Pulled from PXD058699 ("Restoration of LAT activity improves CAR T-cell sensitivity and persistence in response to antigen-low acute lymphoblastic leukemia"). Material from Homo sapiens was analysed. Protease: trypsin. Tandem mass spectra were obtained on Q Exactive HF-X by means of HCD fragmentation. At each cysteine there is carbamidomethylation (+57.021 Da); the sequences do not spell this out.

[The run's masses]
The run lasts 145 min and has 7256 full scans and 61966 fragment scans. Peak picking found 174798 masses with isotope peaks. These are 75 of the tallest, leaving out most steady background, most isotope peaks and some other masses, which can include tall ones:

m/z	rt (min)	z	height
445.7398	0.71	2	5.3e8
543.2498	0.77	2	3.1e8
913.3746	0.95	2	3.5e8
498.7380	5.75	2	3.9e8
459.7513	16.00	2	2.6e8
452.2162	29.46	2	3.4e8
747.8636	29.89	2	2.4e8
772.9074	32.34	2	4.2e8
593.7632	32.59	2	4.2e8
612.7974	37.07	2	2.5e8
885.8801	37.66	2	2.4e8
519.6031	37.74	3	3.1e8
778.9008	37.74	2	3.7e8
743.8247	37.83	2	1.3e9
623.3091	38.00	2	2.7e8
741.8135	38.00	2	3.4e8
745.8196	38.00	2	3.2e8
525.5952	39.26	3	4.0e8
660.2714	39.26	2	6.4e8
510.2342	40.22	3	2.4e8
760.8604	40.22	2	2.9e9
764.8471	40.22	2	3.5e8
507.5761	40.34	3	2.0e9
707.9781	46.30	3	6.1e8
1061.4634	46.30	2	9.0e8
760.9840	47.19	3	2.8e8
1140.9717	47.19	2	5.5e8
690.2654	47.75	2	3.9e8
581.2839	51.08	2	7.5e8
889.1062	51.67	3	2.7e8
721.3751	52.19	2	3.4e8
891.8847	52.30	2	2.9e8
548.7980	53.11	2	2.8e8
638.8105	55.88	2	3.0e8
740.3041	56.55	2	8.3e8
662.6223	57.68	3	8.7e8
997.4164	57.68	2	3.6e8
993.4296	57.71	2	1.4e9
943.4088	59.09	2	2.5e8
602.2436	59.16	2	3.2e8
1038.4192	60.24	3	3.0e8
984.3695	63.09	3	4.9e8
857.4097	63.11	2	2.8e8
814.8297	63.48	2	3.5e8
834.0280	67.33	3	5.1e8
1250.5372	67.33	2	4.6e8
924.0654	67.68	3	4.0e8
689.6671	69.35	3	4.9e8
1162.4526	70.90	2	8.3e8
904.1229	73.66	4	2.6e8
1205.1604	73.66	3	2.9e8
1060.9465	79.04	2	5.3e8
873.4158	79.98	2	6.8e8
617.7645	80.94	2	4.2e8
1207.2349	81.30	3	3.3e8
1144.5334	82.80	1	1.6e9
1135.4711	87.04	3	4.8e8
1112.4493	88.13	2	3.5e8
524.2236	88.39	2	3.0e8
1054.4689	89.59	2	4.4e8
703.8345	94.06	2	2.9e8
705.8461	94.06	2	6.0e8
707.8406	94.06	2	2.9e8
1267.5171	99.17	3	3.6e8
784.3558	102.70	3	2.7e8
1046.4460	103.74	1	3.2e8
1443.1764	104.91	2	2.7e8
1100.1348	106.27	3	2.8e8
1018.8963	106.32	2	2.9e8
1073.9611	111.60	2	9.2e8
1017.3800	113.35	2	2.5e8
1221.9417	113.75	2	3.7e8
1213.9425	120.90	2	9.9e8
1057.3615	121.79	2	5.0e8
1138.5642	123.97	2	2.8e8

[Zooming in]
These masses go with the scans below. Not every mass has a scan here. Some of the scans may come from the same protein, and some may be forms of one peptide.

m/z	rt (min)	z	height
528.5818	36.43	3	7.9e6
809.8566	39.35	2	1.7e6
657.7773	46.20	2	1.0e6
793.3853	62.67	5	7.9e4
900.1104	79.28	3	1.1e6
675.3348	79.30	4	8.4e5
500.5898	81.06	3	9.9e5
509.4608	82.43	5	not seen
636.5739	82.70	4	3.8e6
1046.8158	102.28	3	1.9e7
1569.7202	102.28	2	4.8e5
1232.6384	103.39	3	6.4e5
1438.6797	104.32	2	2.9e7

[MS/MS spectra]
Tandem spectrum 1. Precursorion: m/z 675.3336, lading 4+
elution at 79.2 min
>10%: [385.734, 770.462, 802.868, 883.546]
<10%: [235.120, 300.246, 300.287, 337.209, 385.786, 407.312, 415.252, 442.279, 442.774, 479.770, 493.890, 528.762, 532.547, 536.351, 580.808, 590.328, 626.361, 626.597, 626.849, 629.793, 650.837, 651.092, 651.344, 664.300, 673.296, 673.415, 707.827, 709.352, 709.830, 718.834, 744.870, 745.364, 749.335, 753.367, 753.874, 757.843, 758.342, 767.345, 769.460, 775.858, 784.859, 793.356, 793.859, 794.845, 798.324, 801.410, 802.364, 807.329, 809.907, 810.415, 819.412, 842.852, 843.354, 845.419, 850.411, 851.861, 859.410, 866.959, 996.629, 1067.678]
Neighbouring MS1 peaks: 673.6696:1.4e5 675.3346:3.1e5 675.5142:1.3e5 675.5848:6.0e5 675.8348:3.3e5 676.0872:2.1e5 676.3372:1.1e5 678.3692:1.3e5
Identified fragments:
235.12: internal PH
337.21: y5^2+
385.73: y6^2+
407.31: y3
442.28: y7^2+
528.76: b9-H3PO4^2+
536.35: y4
590.33: internal PHELI
629.79: b11-H3PO4^2+
650.84: precursor-H3PO4^4+
651.09: precursor-H3PO4^4+ M+1
651.34: precursor-H3PO4^4+ M+2
673.30: b12-H3PO4^2+
673.42: y5
745.36: b6
767.35: b14-H3PO4^2+
770.46: y6
802.36: b21^3+
802.87: b15-H3PO4^2+
807.33: b14-H2O^2+
842.85: b15-H2O^2+
843.35: b15-H2O^2+ M+1
851.86: b15^2+
859.41: b16-H3PO4^2+
883.55: y7
996.63: y8
1067.68: y9
Candidate sequences:
* APS(ph)R(+6)K(+4)DS(ph)LESDSSTAIIPHELIR(+6), more likely than not, 70%
* APS(ph)R(+6)K(+4)DSLES(ph)DSSTAIIPHELIR(+6), less likely, 15%

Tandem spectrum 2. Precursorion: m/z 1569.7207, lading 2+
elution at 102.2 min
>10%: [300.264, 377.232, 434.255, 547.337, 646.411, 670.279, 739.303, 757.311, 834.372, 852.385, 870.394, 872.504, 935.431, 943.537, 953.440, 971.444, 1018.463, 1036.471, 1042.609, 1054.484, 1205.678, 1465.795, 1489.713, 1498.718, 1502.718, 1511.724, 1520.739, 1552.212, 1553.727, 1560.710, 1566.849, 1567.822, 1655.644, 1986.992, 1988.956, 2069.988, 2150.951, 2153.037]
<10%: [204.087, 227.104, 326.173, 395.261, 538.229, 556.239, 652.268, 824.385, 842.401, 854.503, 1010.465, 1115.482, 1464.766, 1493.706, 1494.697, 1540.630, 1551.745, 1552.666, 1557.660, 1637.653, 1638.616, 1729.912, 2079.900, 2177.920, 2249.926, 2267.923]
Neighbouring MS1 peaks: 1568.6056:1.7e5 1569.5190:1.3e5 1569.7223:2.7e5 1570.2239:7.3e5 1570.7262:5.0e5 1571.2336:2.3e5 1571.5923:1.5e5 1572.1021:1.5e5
Identified fragments:
227.10: internal PE
326.17: internal PEV
377.23: y3
434.26: y4
538.23: b5-H2O
547.34: y5
556.24: b5
646.41: y6
652.27: b6-H2O
670.28: b6
739.30: b7-H2O
757.31: b7
842.40: a8
852.39: b8-H2O
854.50: y8-H2O
870.39: b8
872.50: y8
943.54: y9
953.44: b9-H2O
971.44: b9
1042.61: y10
1054.48: b10-H3PO4
1205.68: y11
1465.80: y13
1520.74: precursor-H3PO4^2+
1560.71: precursor-H2O^2+
1566.85: y14
1655.64: b14-H2O
1729.91: y15
1986.99: y17
2069.99: y18-H3PO4
2150.95: y18-NH3
2177.92: b18-H2O
2249.93: b19-NH3
Candidate sequences:
* ETTSHNSLTT(ph)PCYTPYYVAPEVLGPEK(+4), almost certain, 98%

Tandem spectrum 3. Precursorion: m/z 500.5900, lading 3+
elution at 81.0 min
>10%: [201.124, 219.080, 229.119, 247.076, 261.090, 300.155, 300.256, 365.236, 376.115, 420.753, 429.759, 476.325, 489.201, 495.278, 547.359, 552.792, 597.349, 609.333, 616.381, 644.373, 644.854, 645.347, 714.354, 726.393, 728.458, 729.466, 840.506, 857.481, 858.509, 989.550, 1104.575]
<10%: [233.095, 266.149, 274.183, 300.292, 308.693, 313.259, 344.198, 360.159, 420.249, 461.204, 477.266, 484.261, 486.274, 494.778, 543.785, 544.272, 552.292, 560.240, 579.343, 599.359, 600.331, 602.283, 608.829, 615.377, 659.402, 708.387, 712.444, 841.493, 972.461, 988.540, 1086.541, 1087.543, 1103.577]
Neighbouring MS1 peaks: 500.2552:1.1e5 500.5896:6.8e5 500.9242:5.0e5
Identified fragments:
201.12: internal LD-CO
219.08: internal DM-CO
229.12: internal LD
233.10: internal ME-CO
247.08: internal DM
261.09: internal ME
274.18: y4^2+
300.16: internal ALD
308.69: y5-H3PO4^2+
313.26: y2
360.16: internal LDM
365.24: y6-H3PO4^2+
376.12: internal DME
429.76: y7-H3PO4^2+
476.33: y3
489.20: internal LDME
495.28: y8-H3PO4^2+
544.27: b5
547.36: y4
552.79: y9-H3PO4^2+
609.33: y10-H3PO4^2+
616.38: y5-H3PO4
644.85: y11-H3PO4^2+
714.35: y5
729.47: y6-H3PO4
858.51: y7-H3PO4
989.55: y8-H3PO4
1087.54: y8
1104.58: y9-H3PO4
Candidate sequences:
* LALDMEIS(ph)AYR(+6)K(+4), almost certain, 99%

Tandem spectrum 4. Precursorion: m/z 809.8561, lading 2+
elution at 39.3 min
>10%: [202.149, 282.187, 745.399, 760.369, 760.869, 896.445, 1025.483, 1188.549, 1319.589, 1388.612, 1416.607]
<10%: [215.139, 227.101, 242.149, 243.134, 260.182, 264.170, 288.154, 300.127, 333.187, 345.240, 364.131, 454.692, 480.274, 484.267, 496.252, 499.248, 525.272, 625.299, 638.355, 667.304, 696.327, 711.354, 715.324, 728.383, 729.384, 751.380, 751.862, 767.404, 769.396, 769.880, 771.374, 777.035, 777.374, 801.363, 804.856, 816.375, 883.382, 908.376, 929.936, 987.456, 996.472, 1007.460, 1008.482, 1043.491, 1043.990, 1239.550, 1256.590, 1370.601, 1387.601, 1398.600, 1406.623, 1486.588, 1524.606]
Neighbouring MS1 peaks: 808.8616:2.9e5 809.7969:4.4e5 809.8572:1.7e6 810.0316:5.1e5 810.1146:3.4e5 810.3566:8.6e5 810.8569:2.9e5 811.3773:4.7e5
Identified fragments:
202.15: b2-H3PO4
215.14: internal EI-CO
243.13: internal EI
282.19: y2
300.13: b2
333.19: b3-H3PO4
496.25: b4-H3PO4
525.27: y4
625.30: b5-H3PO4
638.36: y5
760.87: precursor-H3PO4^2+
767.40: y6
883.38: b7-H3PO4
896.45: y7
996.47: b8-H3PO4
1025.48: y8
1188.55: y9
1239.55: b10-H3PO4
1319.59: y10
1388.61: y11-H3PO4
1486.59: y11
Candidate sequences:
* K(+4)S(ph)MYEEEINETR(+6), almost certain, 99%

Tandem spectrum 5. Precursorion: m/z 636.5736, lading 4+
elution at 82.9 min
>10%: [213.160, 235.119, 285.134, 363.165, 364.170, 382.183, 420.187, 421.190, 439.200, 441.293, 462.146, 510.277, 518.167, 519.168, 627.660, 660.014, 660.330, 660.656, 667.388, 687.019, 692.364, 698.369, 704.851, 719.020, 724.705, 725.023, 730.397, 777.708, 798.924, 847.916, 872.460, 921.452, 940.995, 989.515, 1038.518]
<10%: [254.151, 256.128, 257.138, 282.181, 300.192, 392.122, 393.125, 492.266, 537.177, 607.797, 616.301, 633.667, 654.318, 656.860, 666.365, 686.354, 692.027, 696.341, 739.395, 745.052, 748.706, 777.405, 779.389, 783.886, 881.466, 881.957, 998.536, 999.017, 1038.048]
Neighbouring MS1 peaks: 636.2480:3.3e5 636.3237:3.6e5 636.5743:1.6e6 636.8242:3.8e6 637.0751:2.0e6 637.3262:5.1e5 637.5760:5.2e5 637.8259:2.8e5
Identified fragments:
213.16: b2
235.12: internal PH
256.13: internal SAP
282.18: b3-H2O
285.13: internal HF
300.19: b3
441.29: y3
616.30: internal PPHFH
656.86: y11-H3PO4^2+
660.33: y15^3+
667.39: y5
725.02: y17^3+
730.40: y12-H3PO4^2+
748.71: y18^3+
777.71: y19^3+
779.39: y12^2+
798.92: y13-H3PO4^2+
847.92: y13^2+
872.46: y14-H3PO4^2+
921.45: y14^2+
941.00: y15-H3PO4^2+
989.52: y16-H3PO4^2+
1038.05: y17-H3PO4^2+
1038.52: y16^2+
Candidate sequences:
* VLSAPPHFHFGQTNR(+6)T(ph)PEFLR(+6), more likely than not, 65%
* VLSAPPHFHFGQT(ph)NR(+6)TPEFLR(+6), less likely, 15%
* another sequence or form, less likely, 20%

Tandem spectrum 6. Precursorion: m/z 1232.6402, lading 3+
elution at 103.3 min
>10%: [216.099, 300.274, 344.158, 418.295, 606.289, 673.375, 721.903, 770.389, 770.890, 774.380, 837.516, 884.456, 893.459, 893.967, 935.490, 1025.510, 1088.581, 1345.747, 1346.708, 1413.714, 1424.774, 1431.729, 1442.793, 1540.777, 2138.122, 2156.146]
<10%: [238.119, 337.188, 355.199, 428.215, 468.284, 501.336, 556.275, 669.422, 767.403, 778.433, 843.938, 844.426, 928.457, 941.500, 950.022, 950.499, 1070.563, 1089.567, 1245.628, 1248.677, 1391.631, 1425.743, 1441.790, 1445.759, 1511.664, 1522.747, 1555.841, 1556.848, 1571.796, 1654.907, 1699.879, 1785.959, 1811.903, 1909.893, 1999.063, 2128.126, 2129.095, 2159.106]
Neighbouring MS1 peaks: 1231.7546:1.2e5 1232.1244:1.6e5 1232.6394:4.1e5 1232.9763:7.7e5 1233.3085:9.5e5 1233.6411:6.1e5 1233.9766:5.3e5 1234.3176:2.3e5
Identified fragments:
216.10: b2
337.19: internal PAPA
344.16: b3
355.20: internal SVPA
418.30: y4
468.28: internal PASVI
501.34: y5-H3PO4
606.29: internal PPPAQD
669.42: y7-H3PO4
673.38: y14-H3PO4^2+
721.90: y15-H3PO4^2+
767.40: y7
770.89: y15^2+
837.52: y9-H3PO4
884.46: b18-H2O^2+
893.46: b18^2+
893.97: b18^2+ M+1
935.49: y9
941.50: b19-NH3^2+
1245.63: b12
1345.75: y14-H3PO4
1413.71: b14-H2O
1431.73: b14
1442.79: y15-H3PO4
1540.78: y15
2138.12: b22-H2O
2156.15: b22
Candidate sequences:
* SQQPLSAEGPHLSVPASVIVSAPPPAQDPAPAT(ph)PVAK(+4), highly likely, 90%

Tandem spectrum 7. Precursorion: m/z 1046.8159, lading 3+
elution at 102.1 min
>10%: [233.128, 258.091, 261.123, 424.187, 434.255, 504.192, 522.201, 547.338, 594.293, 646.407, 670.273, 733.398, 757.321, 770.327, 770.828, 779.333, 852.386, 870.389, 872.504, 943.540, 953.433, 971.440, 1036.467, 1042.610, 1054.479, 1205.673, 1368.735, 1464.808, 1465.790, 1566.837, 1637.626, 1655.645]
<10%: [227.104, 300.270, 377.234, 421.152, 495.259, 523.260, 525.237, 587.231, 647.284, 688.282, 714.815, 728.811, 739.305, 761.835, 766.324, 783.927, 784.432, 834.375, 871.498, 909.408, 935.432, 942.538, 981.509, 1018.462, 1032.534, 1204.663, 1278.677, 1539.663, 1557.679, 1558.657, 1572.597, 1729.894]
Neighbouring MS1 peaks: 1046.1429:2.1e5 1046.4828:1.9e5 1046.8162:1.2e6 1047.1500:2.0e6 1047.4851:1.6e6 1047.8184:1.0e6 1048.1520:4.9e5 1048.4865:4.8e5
Same neutral mass as scan 2, at another charge and at about the same time. Recurring here: that scan's y6, y8, y9, y10, y11, y13, y14 and y15.
Identified fragments:
227.10: internal PE
233.13: internal PY-CO
258.09: internal PC
261.12: internal PY
377.23: y3
421.15: internal PCY
424.19: internal PYY
434.26: y4
522.20: internal PCYT
525.24: internal YTPY
547.34: y5
594.29: internal PYYVA
646.41: y6
670.27: b6
733.40: y13^2+
739.31: b7-H2O
783.93: y14^2+
784.43: y14^2+ M+1
852.39: b8-H2O
870.39: b8
872.50: y8
943.54: y9
953.43: b9-H2O
971.44: b9
1042.61: y10
1054.48: b10-H3PO4
1205.67: y11
1368.74: y12
1465.79: y13
1566.84: y14
1572.60: b13
1655.65: b14-H2O
1729.89: y15
Candidate sequences:
* ETTSHNSLTT(ph)PCYTPYYVAPEVLGPEK(+4), highly likely, 95%

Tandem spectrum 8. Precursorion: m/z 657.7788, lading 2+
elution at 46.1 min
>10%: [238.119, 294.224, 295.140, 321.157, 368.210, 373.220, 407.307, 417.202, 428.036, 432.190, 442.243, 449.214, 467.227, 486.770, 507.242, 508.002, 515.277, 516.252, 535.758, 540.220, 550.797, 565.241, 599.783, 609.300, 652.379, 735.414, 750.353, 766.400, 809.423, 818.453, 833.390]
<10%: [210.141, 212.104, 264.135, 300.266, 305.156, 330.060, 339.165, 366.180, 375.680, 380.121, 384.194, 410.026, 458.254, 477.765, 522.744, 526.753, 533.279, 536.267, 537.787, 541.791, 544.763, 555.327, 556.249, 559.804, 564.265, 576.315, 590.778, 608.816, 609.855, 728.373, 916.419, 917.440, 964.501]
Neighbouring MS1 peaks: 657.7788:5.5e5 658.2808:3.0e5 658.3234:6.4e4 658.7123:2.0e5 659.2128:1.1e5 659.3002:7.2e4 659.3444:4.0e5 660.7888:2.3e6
Identified fragments:
212.10: internal GGP
366.18: b5-H2O
373.22: y3
375.68: y6^2+
380.12: internal PTT(ph)
384.19: b5
417.20: y7-H3PO4^2+
442.24: y4-H3PO4
467.23: b6-H3PO4
516.25: y9-H3PO4^2+
540.22: y4
544.76: y10-H3PO4^2+
555.33: y5-H3PO4
565.24: y9^2+
652.38: y6-H3PO4
750.35: y6
833.39: y7-H3PO4
Candidate sequences:
* AGGPTT(ph)PLS(ph)PTR, almost certain, 98%

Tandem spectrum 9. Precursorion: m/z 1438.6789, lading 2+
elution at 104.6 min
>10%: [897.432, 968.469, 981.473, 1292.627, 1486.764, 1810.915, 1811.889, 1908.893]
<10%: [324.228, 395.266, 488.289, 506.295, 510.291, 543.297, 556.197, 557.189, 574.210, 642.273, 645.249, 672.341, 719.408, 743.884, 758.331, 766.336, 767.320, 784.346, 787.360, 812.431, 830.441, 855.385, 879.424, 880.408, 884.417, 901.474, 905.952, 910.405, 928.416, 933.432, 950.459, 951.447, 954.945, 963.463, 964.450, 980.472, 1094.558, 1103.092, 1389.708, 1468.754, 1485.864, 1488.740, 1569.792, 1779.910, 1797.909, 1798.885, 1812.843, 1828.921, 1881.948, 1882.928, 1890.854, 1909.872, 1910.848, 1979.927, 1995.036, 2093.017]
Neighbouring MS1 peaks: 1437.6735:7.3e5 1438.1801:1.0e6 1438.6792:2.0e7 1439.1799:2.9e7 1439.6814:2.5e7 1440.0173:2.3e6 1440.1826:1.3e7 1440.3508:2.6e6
Identified fragments:
324.23: internal PIL
395.27: internal PILA
506.30: internal PPPTI
543.30: y5
556.20: b6-H2O
557.19: b6-NH3
574.21: b6
672.34: y6
743.88: y14^2+
766.34: b8-H2O
767.32: b8-NH3
784.35: b8
787.36: y7
879.42: b9-H2O
880.41: b9-NH3
884.42: y8
897.43: b9
905.95: y18-H3PO4^2+
950.46: b10-H2O
951.45: b10-NH3
954.95: y18^2+
963.46: y9-H2O
964.45: y9-NH3
968.47: b10
981.47: y9
1094.56: y10
1103.09: y22-H3PO4^2+
1389.71: y13
1468.75: y14-H2O
1486.76: y14
1569.79: y15-H3PO4
1797.91: b19-H3PO4
1810.92: y18-H3PO4
1881.95: y19-H3PO4
1890.85: y18-H2O
1908.89: y18
1979.93: y19
1995.04: y20-H3PO4
2093.02: y20
Candidate sequences:
* AGSNEDPILAPSGT(ph)PPPTIPPDETFGGR(+6), more likely than not, 80%
* AGSNEDPILAPS(ph)GTPPPTIPPDETFGGR(+6), less likely, 10%

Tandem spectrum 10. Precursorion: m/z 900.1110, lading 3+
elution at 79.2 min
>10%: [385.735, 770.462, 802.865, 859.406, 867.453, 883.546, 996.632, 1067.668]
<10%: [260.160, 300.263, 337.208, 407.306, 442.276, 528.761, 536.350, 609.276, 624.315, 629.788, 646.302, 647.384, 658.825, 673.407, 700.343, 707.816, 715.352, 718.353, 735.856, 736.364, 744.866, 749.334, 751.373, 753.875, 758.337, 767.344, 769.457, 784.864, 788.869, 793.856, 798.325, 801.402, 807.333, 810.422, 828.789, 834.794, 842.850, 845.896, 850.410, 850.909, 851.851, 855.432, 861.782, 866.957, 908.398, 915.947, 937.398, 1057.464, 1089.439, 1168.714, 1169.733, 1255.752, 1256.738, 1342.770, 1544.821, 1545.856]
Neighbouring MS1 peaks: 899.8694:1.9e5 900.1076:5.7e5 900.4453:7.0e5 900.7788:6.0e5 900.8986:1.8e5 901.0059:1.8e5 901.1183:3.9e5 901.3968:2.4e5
Identified fragments:
337.21: y5^2+
385.74: y6^2+
407.31: y3
442.28: y7^2+
528.76: b9-H3PO4^2+
536.35: y4
629.79: b11-H3PO4^2+
647.38: b6-H3PO4
673.41: y5
767.34: b14-H3PO4^2+
770.46: y6
802.87: b15-H3PO4^2+
807.33: b14-H2O^2+
842.85: b15-H2O^2+
851.85: b15^2+
859.41: b16-H3PO4^2+
867.45: precursor-H3PO4^3+
883.55: y7
908.40: b16^2+
915.95: b17-H3PO4^2+
996.63: y8
1067.67: y9
1168.71: y10
1255.75: y11
1342.77: y12
1544.82: y14
Candidate sequences:
* APS(ph)R(+6)K(+4)DS(ph)LESDSSTAIIPHELIR(+6), highly likely, 90%
* APS(ph)R(+6)K(+4)DSLES(ph)DSSTAIIPHELIR(+6), less likely, 5%

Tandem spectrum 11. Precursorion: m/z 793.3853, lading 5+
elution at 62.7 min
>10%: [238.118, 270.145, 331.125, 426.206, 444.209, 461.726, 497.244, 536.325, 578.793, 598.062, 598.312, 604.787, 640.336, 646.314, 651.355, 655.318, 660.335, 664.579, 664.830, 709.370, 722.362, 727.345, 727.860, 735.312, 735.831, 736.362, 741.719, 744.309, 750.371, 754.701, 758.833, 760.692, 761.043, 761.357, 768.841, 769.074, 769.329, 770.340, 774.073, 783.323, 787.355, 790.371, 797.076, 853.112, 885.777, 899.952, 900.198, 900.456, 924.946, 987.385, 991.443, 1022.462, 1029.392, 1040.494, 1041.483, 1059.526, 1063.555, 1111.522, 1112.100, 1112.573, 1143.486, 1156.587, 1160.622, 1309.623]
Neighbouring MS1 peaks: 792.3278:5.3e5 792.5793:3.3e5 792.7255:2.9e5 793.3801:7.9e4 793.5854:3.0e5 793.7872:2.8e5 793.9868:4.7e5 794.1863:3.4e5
Identified fragments:
270.15: b3
426.21: b8^2+
461.73: b9^2+
497.24: b10^2+
536.33: y6
604.79: b13^2+
646.31: b14-H2O^2+
655.32: b14^2+
1309.62: b14
Candidate sequences:
* TPAPSYPHAASAGTPASPPPLHR(+6)PEAY(ph)PPSSHNGGLGAR(+6), less likely, 35%
* TPAPSYPHAASAGTPAS(ph)PPPLHR(+6)PEAYPPSSHNGGLGAR(+6), less likely, 15%
* TPAPSYPHAASAGTPASPPPLHR(+6)PEAYPPSS(ph)HNGGLGAR(+6), less likely, 5%
* another sequence or form, about even, 45%

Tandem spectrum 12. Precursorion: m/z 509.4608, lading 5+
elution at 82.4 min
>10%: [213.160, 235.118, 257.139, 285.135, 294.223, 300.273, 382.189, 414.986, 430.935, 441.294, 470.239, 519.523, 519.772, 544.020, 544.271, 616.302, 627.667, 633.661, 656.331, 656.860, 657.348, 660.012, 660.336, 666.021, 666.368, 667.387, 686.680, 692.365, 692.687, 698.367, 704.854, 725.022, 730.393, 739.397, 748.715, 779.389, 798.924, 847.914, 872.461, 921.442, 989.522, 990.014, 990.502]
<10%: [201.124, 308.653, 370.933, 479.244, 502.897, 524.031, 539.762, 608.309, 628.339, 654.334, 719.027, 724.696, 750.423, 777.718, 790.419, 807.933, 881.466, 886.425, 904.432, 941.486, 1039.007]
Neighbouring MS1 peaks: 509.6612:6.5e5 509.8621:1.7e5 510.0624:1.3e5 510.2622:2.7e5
Identified fragments:
213.16: b2
294.22: y2
382.19: internal PHF
441.29: y3
479.24: internal PPHF
616.30: internal PPHFH
656.86: y11-H3PO4^2+
667.39: y5
725.02: y17^3+
730.39: y12-H3PO4^2+
748.72: y18^3+
750.42: y6-H3PO4
777.72: y19^3+
779.39: y12^2+
798.92: y13-H3PO4^2+
847.91: y13^2+
872.46: y14-H3PO4^2+
921.44: y14^2+
989.52: y16-H3PO4^2+
Candidate sequences:
* VLSAPPHFHFGQTNR(+6)T(ph)PEFLR(+6), highly likely, 85%
* VLSAPPHFHFGQT(ph)NR(+6)TPEFLR(+6), less likely, 15%

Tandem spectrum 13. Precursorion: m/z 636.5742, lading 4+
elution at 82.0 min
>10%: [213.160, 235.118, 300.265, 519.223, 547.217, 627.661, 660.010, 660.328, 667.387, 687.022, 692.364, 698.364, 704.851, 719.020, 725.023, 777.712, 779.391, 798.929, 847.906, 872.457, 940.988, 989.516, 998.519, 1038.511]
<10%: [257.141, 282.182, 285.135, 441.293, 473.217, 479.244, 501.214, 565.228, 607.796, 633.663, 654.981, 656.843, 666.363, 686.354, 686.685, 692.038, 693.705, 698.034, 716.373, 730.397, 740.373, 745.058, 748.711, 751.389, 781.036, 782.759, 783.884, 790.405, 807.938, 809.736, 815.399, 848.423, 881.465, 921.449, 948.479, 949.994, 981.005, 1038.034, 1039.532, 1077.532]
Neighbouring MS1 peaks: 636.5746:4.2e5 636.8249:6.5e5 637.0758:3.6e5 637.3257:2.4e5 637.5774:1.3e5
Same neutral mass as scan 12, at another charge and at about the same time. Recurring here: that scan's y3, y5, y12^2+, y13^2+, y14^2+, y17^3+, y18^3+ and y19^3+.
Identified fragments:
213.16: b2
235.12: internal PH
257.14: internal HF-CO
282.18: b3-H2O
285.14: internal HF
441.29: y3
479.24: internal PPHF
660.33: y15^3+
667.39: y5
725.02: y17^3+
730.40: y12-H3PO4^2+
748.71: y18^3+
777.71: y19^3+
779.39: y12^2+
798.93: y13-H3PO4^2+
815.40: y20^3+
847.91: y13^2+
872.46: y14-H3PO4^2+
921.45: y14^2+
940.99: y15-H3PO4^2+
989.52: y16-H3PO4^2+
1038.03: y17-H3PO4^2+
1038.51: y16^2+
Candidate sequences:
* VLSAPPHFHFGQTNR(+6)T(ph)PEFLR(+6), more likely than not, 80%
* VLSAPPHFHFGQT(ph)NR(+6)TPEFLR(+6), less likely, 20%

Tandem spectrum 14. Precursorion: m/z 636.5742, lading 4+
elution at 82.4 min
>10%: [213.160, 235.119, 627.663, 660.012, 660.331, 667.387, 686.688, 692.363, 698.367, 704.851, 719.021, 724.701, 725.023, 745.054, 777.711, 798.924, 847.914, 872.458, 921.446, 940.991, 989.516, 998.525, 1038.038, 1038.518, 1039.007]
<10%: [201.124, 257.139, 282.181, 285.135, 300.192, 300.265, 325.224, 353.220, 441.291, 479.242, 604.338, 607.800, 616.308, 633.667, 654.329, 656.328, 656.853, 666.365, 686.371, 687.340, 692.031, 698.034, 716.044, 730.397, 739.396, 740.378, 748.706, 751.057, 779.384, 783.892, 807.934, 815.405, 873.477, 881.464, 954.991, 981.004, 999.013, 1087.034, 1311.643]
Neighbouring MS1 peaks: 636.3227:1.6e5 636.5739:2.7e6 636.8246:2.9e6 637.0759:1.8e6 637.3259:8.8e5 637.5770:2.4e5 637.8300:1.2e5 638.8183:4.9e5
Same neutral mass as scan 12, at another charge and at about the same time. Shared peaks include that scan's y3, y5, y12^2+, y13^2+, y14^2+, y17^3+, y18^3+ and y19^3+.
Identified fragments:
201.12: internal LS
213.16: b2
235.12: internal PH
257.14: internal HF-CO
282.18: b3-H2O
285.14: internal HF
300.19: b3
353.22: b4-H2O
441.29: y3
479.24: internal PPHF
667.39: y5
725.02: y17^3+
730.40: y12-H3PO4^2+
748.71: y18^3+
777.71: y19^3+
779.38: y12^2+
798.92: y13-H3PO4^2+
815.41: y20^3+
847.91: y13^2+
872.46: y14-H3PO4^2+
921.45: y14^2+
940.99: y15-H3PO4^2+
989.52: y16-H3PO4^2+
1038.04: y17-H3PO4^2+
1087.03: y17^2+
Candidate sequences:
* VLSAPPHFHFGQTNR(+6)T(ph)PEFLR(+6), more likely than not, 80%
* VLSAPPHFHFGQT(ph)NR(+6)TPEFLR(+6), less likely, 20%

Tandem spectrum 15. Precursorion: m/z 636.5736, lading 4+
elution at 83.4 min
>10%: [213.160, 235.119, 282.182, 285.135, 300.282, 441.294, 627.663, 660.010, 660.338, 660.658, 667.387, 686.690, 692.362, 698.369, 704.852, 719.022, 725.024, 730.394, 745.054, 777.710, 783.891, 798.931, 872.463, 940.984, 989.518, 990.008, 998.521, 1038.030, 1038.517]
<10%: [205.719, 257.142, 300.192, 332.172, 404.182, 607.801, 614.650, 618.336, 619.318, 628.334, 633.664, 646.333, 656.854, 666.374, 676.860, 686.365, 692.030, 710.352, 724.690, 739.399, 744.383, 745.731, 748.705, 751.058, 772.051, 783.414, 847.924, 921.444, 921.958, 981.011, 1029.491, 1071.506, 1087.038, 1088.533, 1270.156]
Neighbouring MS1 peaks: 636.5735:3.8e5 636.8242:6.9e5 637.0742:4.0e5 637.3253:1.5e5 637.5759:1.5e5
Same neutral mass as scan 12, in a different charge state. The peaks in common include scan 12's b2, y3, y5, y13^2+, y14^2+, y17^3+, y18^3+ and y19^3+.
Identified fragments:
213.16: b2
235.12: internal PH
257.14: internal HF-CO
282.18: b3-H2O
285.14: internal HF
300.19: b3
332.17: internal PPH
441.29: y3
656.85: y11-H3PO4^2+
667.39: y5
710.35: b13^2+
725.02: y17^3+
730.39: y12-H3PO4^2+
748.71: y18^3+
777.71: y19^3+
798.93: y13-H3PO4^2+
847.92: y13^2+
872.46: y14-H3PO4^2+
921.44: y14^2+
940.98: y15-H3PO4^2+
989.52: y16-H3PO4^2+
1029.49: y16-H2O^2+
1038.03: y17-H3PO4^2+
1038.52: y16^2+
1087.04: y17^2+
Candidate sequences:
* VLSAPPHFHFGQTNR(+6)T(ph)PEFLR(+6), more likely than not, 80%
* VLSAPPHFHFGQT(ph)NR(+6)TPEFLR(+6), less likely, 15%

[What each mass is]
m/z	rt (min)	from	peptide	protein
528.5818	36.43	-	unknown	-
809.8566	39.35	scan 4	K(+4)S(ph)MYEEEINETR(+6)	LMNB1
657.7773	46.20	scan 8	AGGPTT(ph)PLS(ph)PTR	LMNB1
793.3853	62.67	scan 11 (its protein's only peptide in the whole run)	TPAPSYPHAASAGTPASPPPLHR(+6)PEAY(ph)PPSSHNGGLGAR(+6) (only a guess)	BICRA, if the peptide is right (rests on one peptide)
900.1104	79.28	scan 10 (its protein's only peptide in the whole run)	APS(ph)R(+6)K(+4)DS(ph)LESDSSTAIIPHELIR(+6) (site uncertain)	SUFU (rests on one peptide)
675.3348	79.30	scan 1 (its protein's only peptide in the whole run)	APS(ph)R(+6)K(+4)DS(ph)LESDSSTAIIPHELIR(+6) (site uncertain)	SUFU (rests on one peptide)
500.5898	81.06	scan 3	LALDMEIS(ph)AYR(+6)K(+4)	LMNB1
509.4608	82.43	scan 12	VLSAPPHFHFGQTNR(+6)T(ph)PEFLR(+6) (site uncertain)	EEF1G
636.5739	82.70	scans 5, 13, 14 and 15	VLSAPPHFHFGQTNR(+6)T(ph)PEFLR(+6) (site uncertain)	EEF1G
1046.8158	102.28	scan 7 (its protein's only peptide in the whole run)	ETTSHNSLTT(ph)PCYTPYYVAPEVLGPEK(+4)	MAPKAPK2 (rests on one peptide)
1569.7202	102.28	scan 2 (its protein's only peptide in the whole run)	ETTSHNSLTT(ph)PCYTPYYVAPEVLGPEK(+4)	MAPKAPK2 (rests on one peptide)
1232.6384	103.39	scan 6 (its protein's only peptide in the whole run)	SQQPLSAEGPHLSVPASVIVSAPPPAQDPAPAT(ph)PVAK(+4)	BICRA (rests on one peptide)
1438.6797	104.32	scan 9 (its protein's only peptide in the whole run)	AGSNEDPILAPSGT(ph)PPPTIPPDETFGGR(+6) (site uncertain)	PELP1 (rests on one peptide)

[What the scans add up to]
- Scans 3, 4 and 8: 3 peptides of Lamin-B1 (LMNB1, P20700). These scans cover residues 15-26, 209-220 and 368-379 of its 586 residues.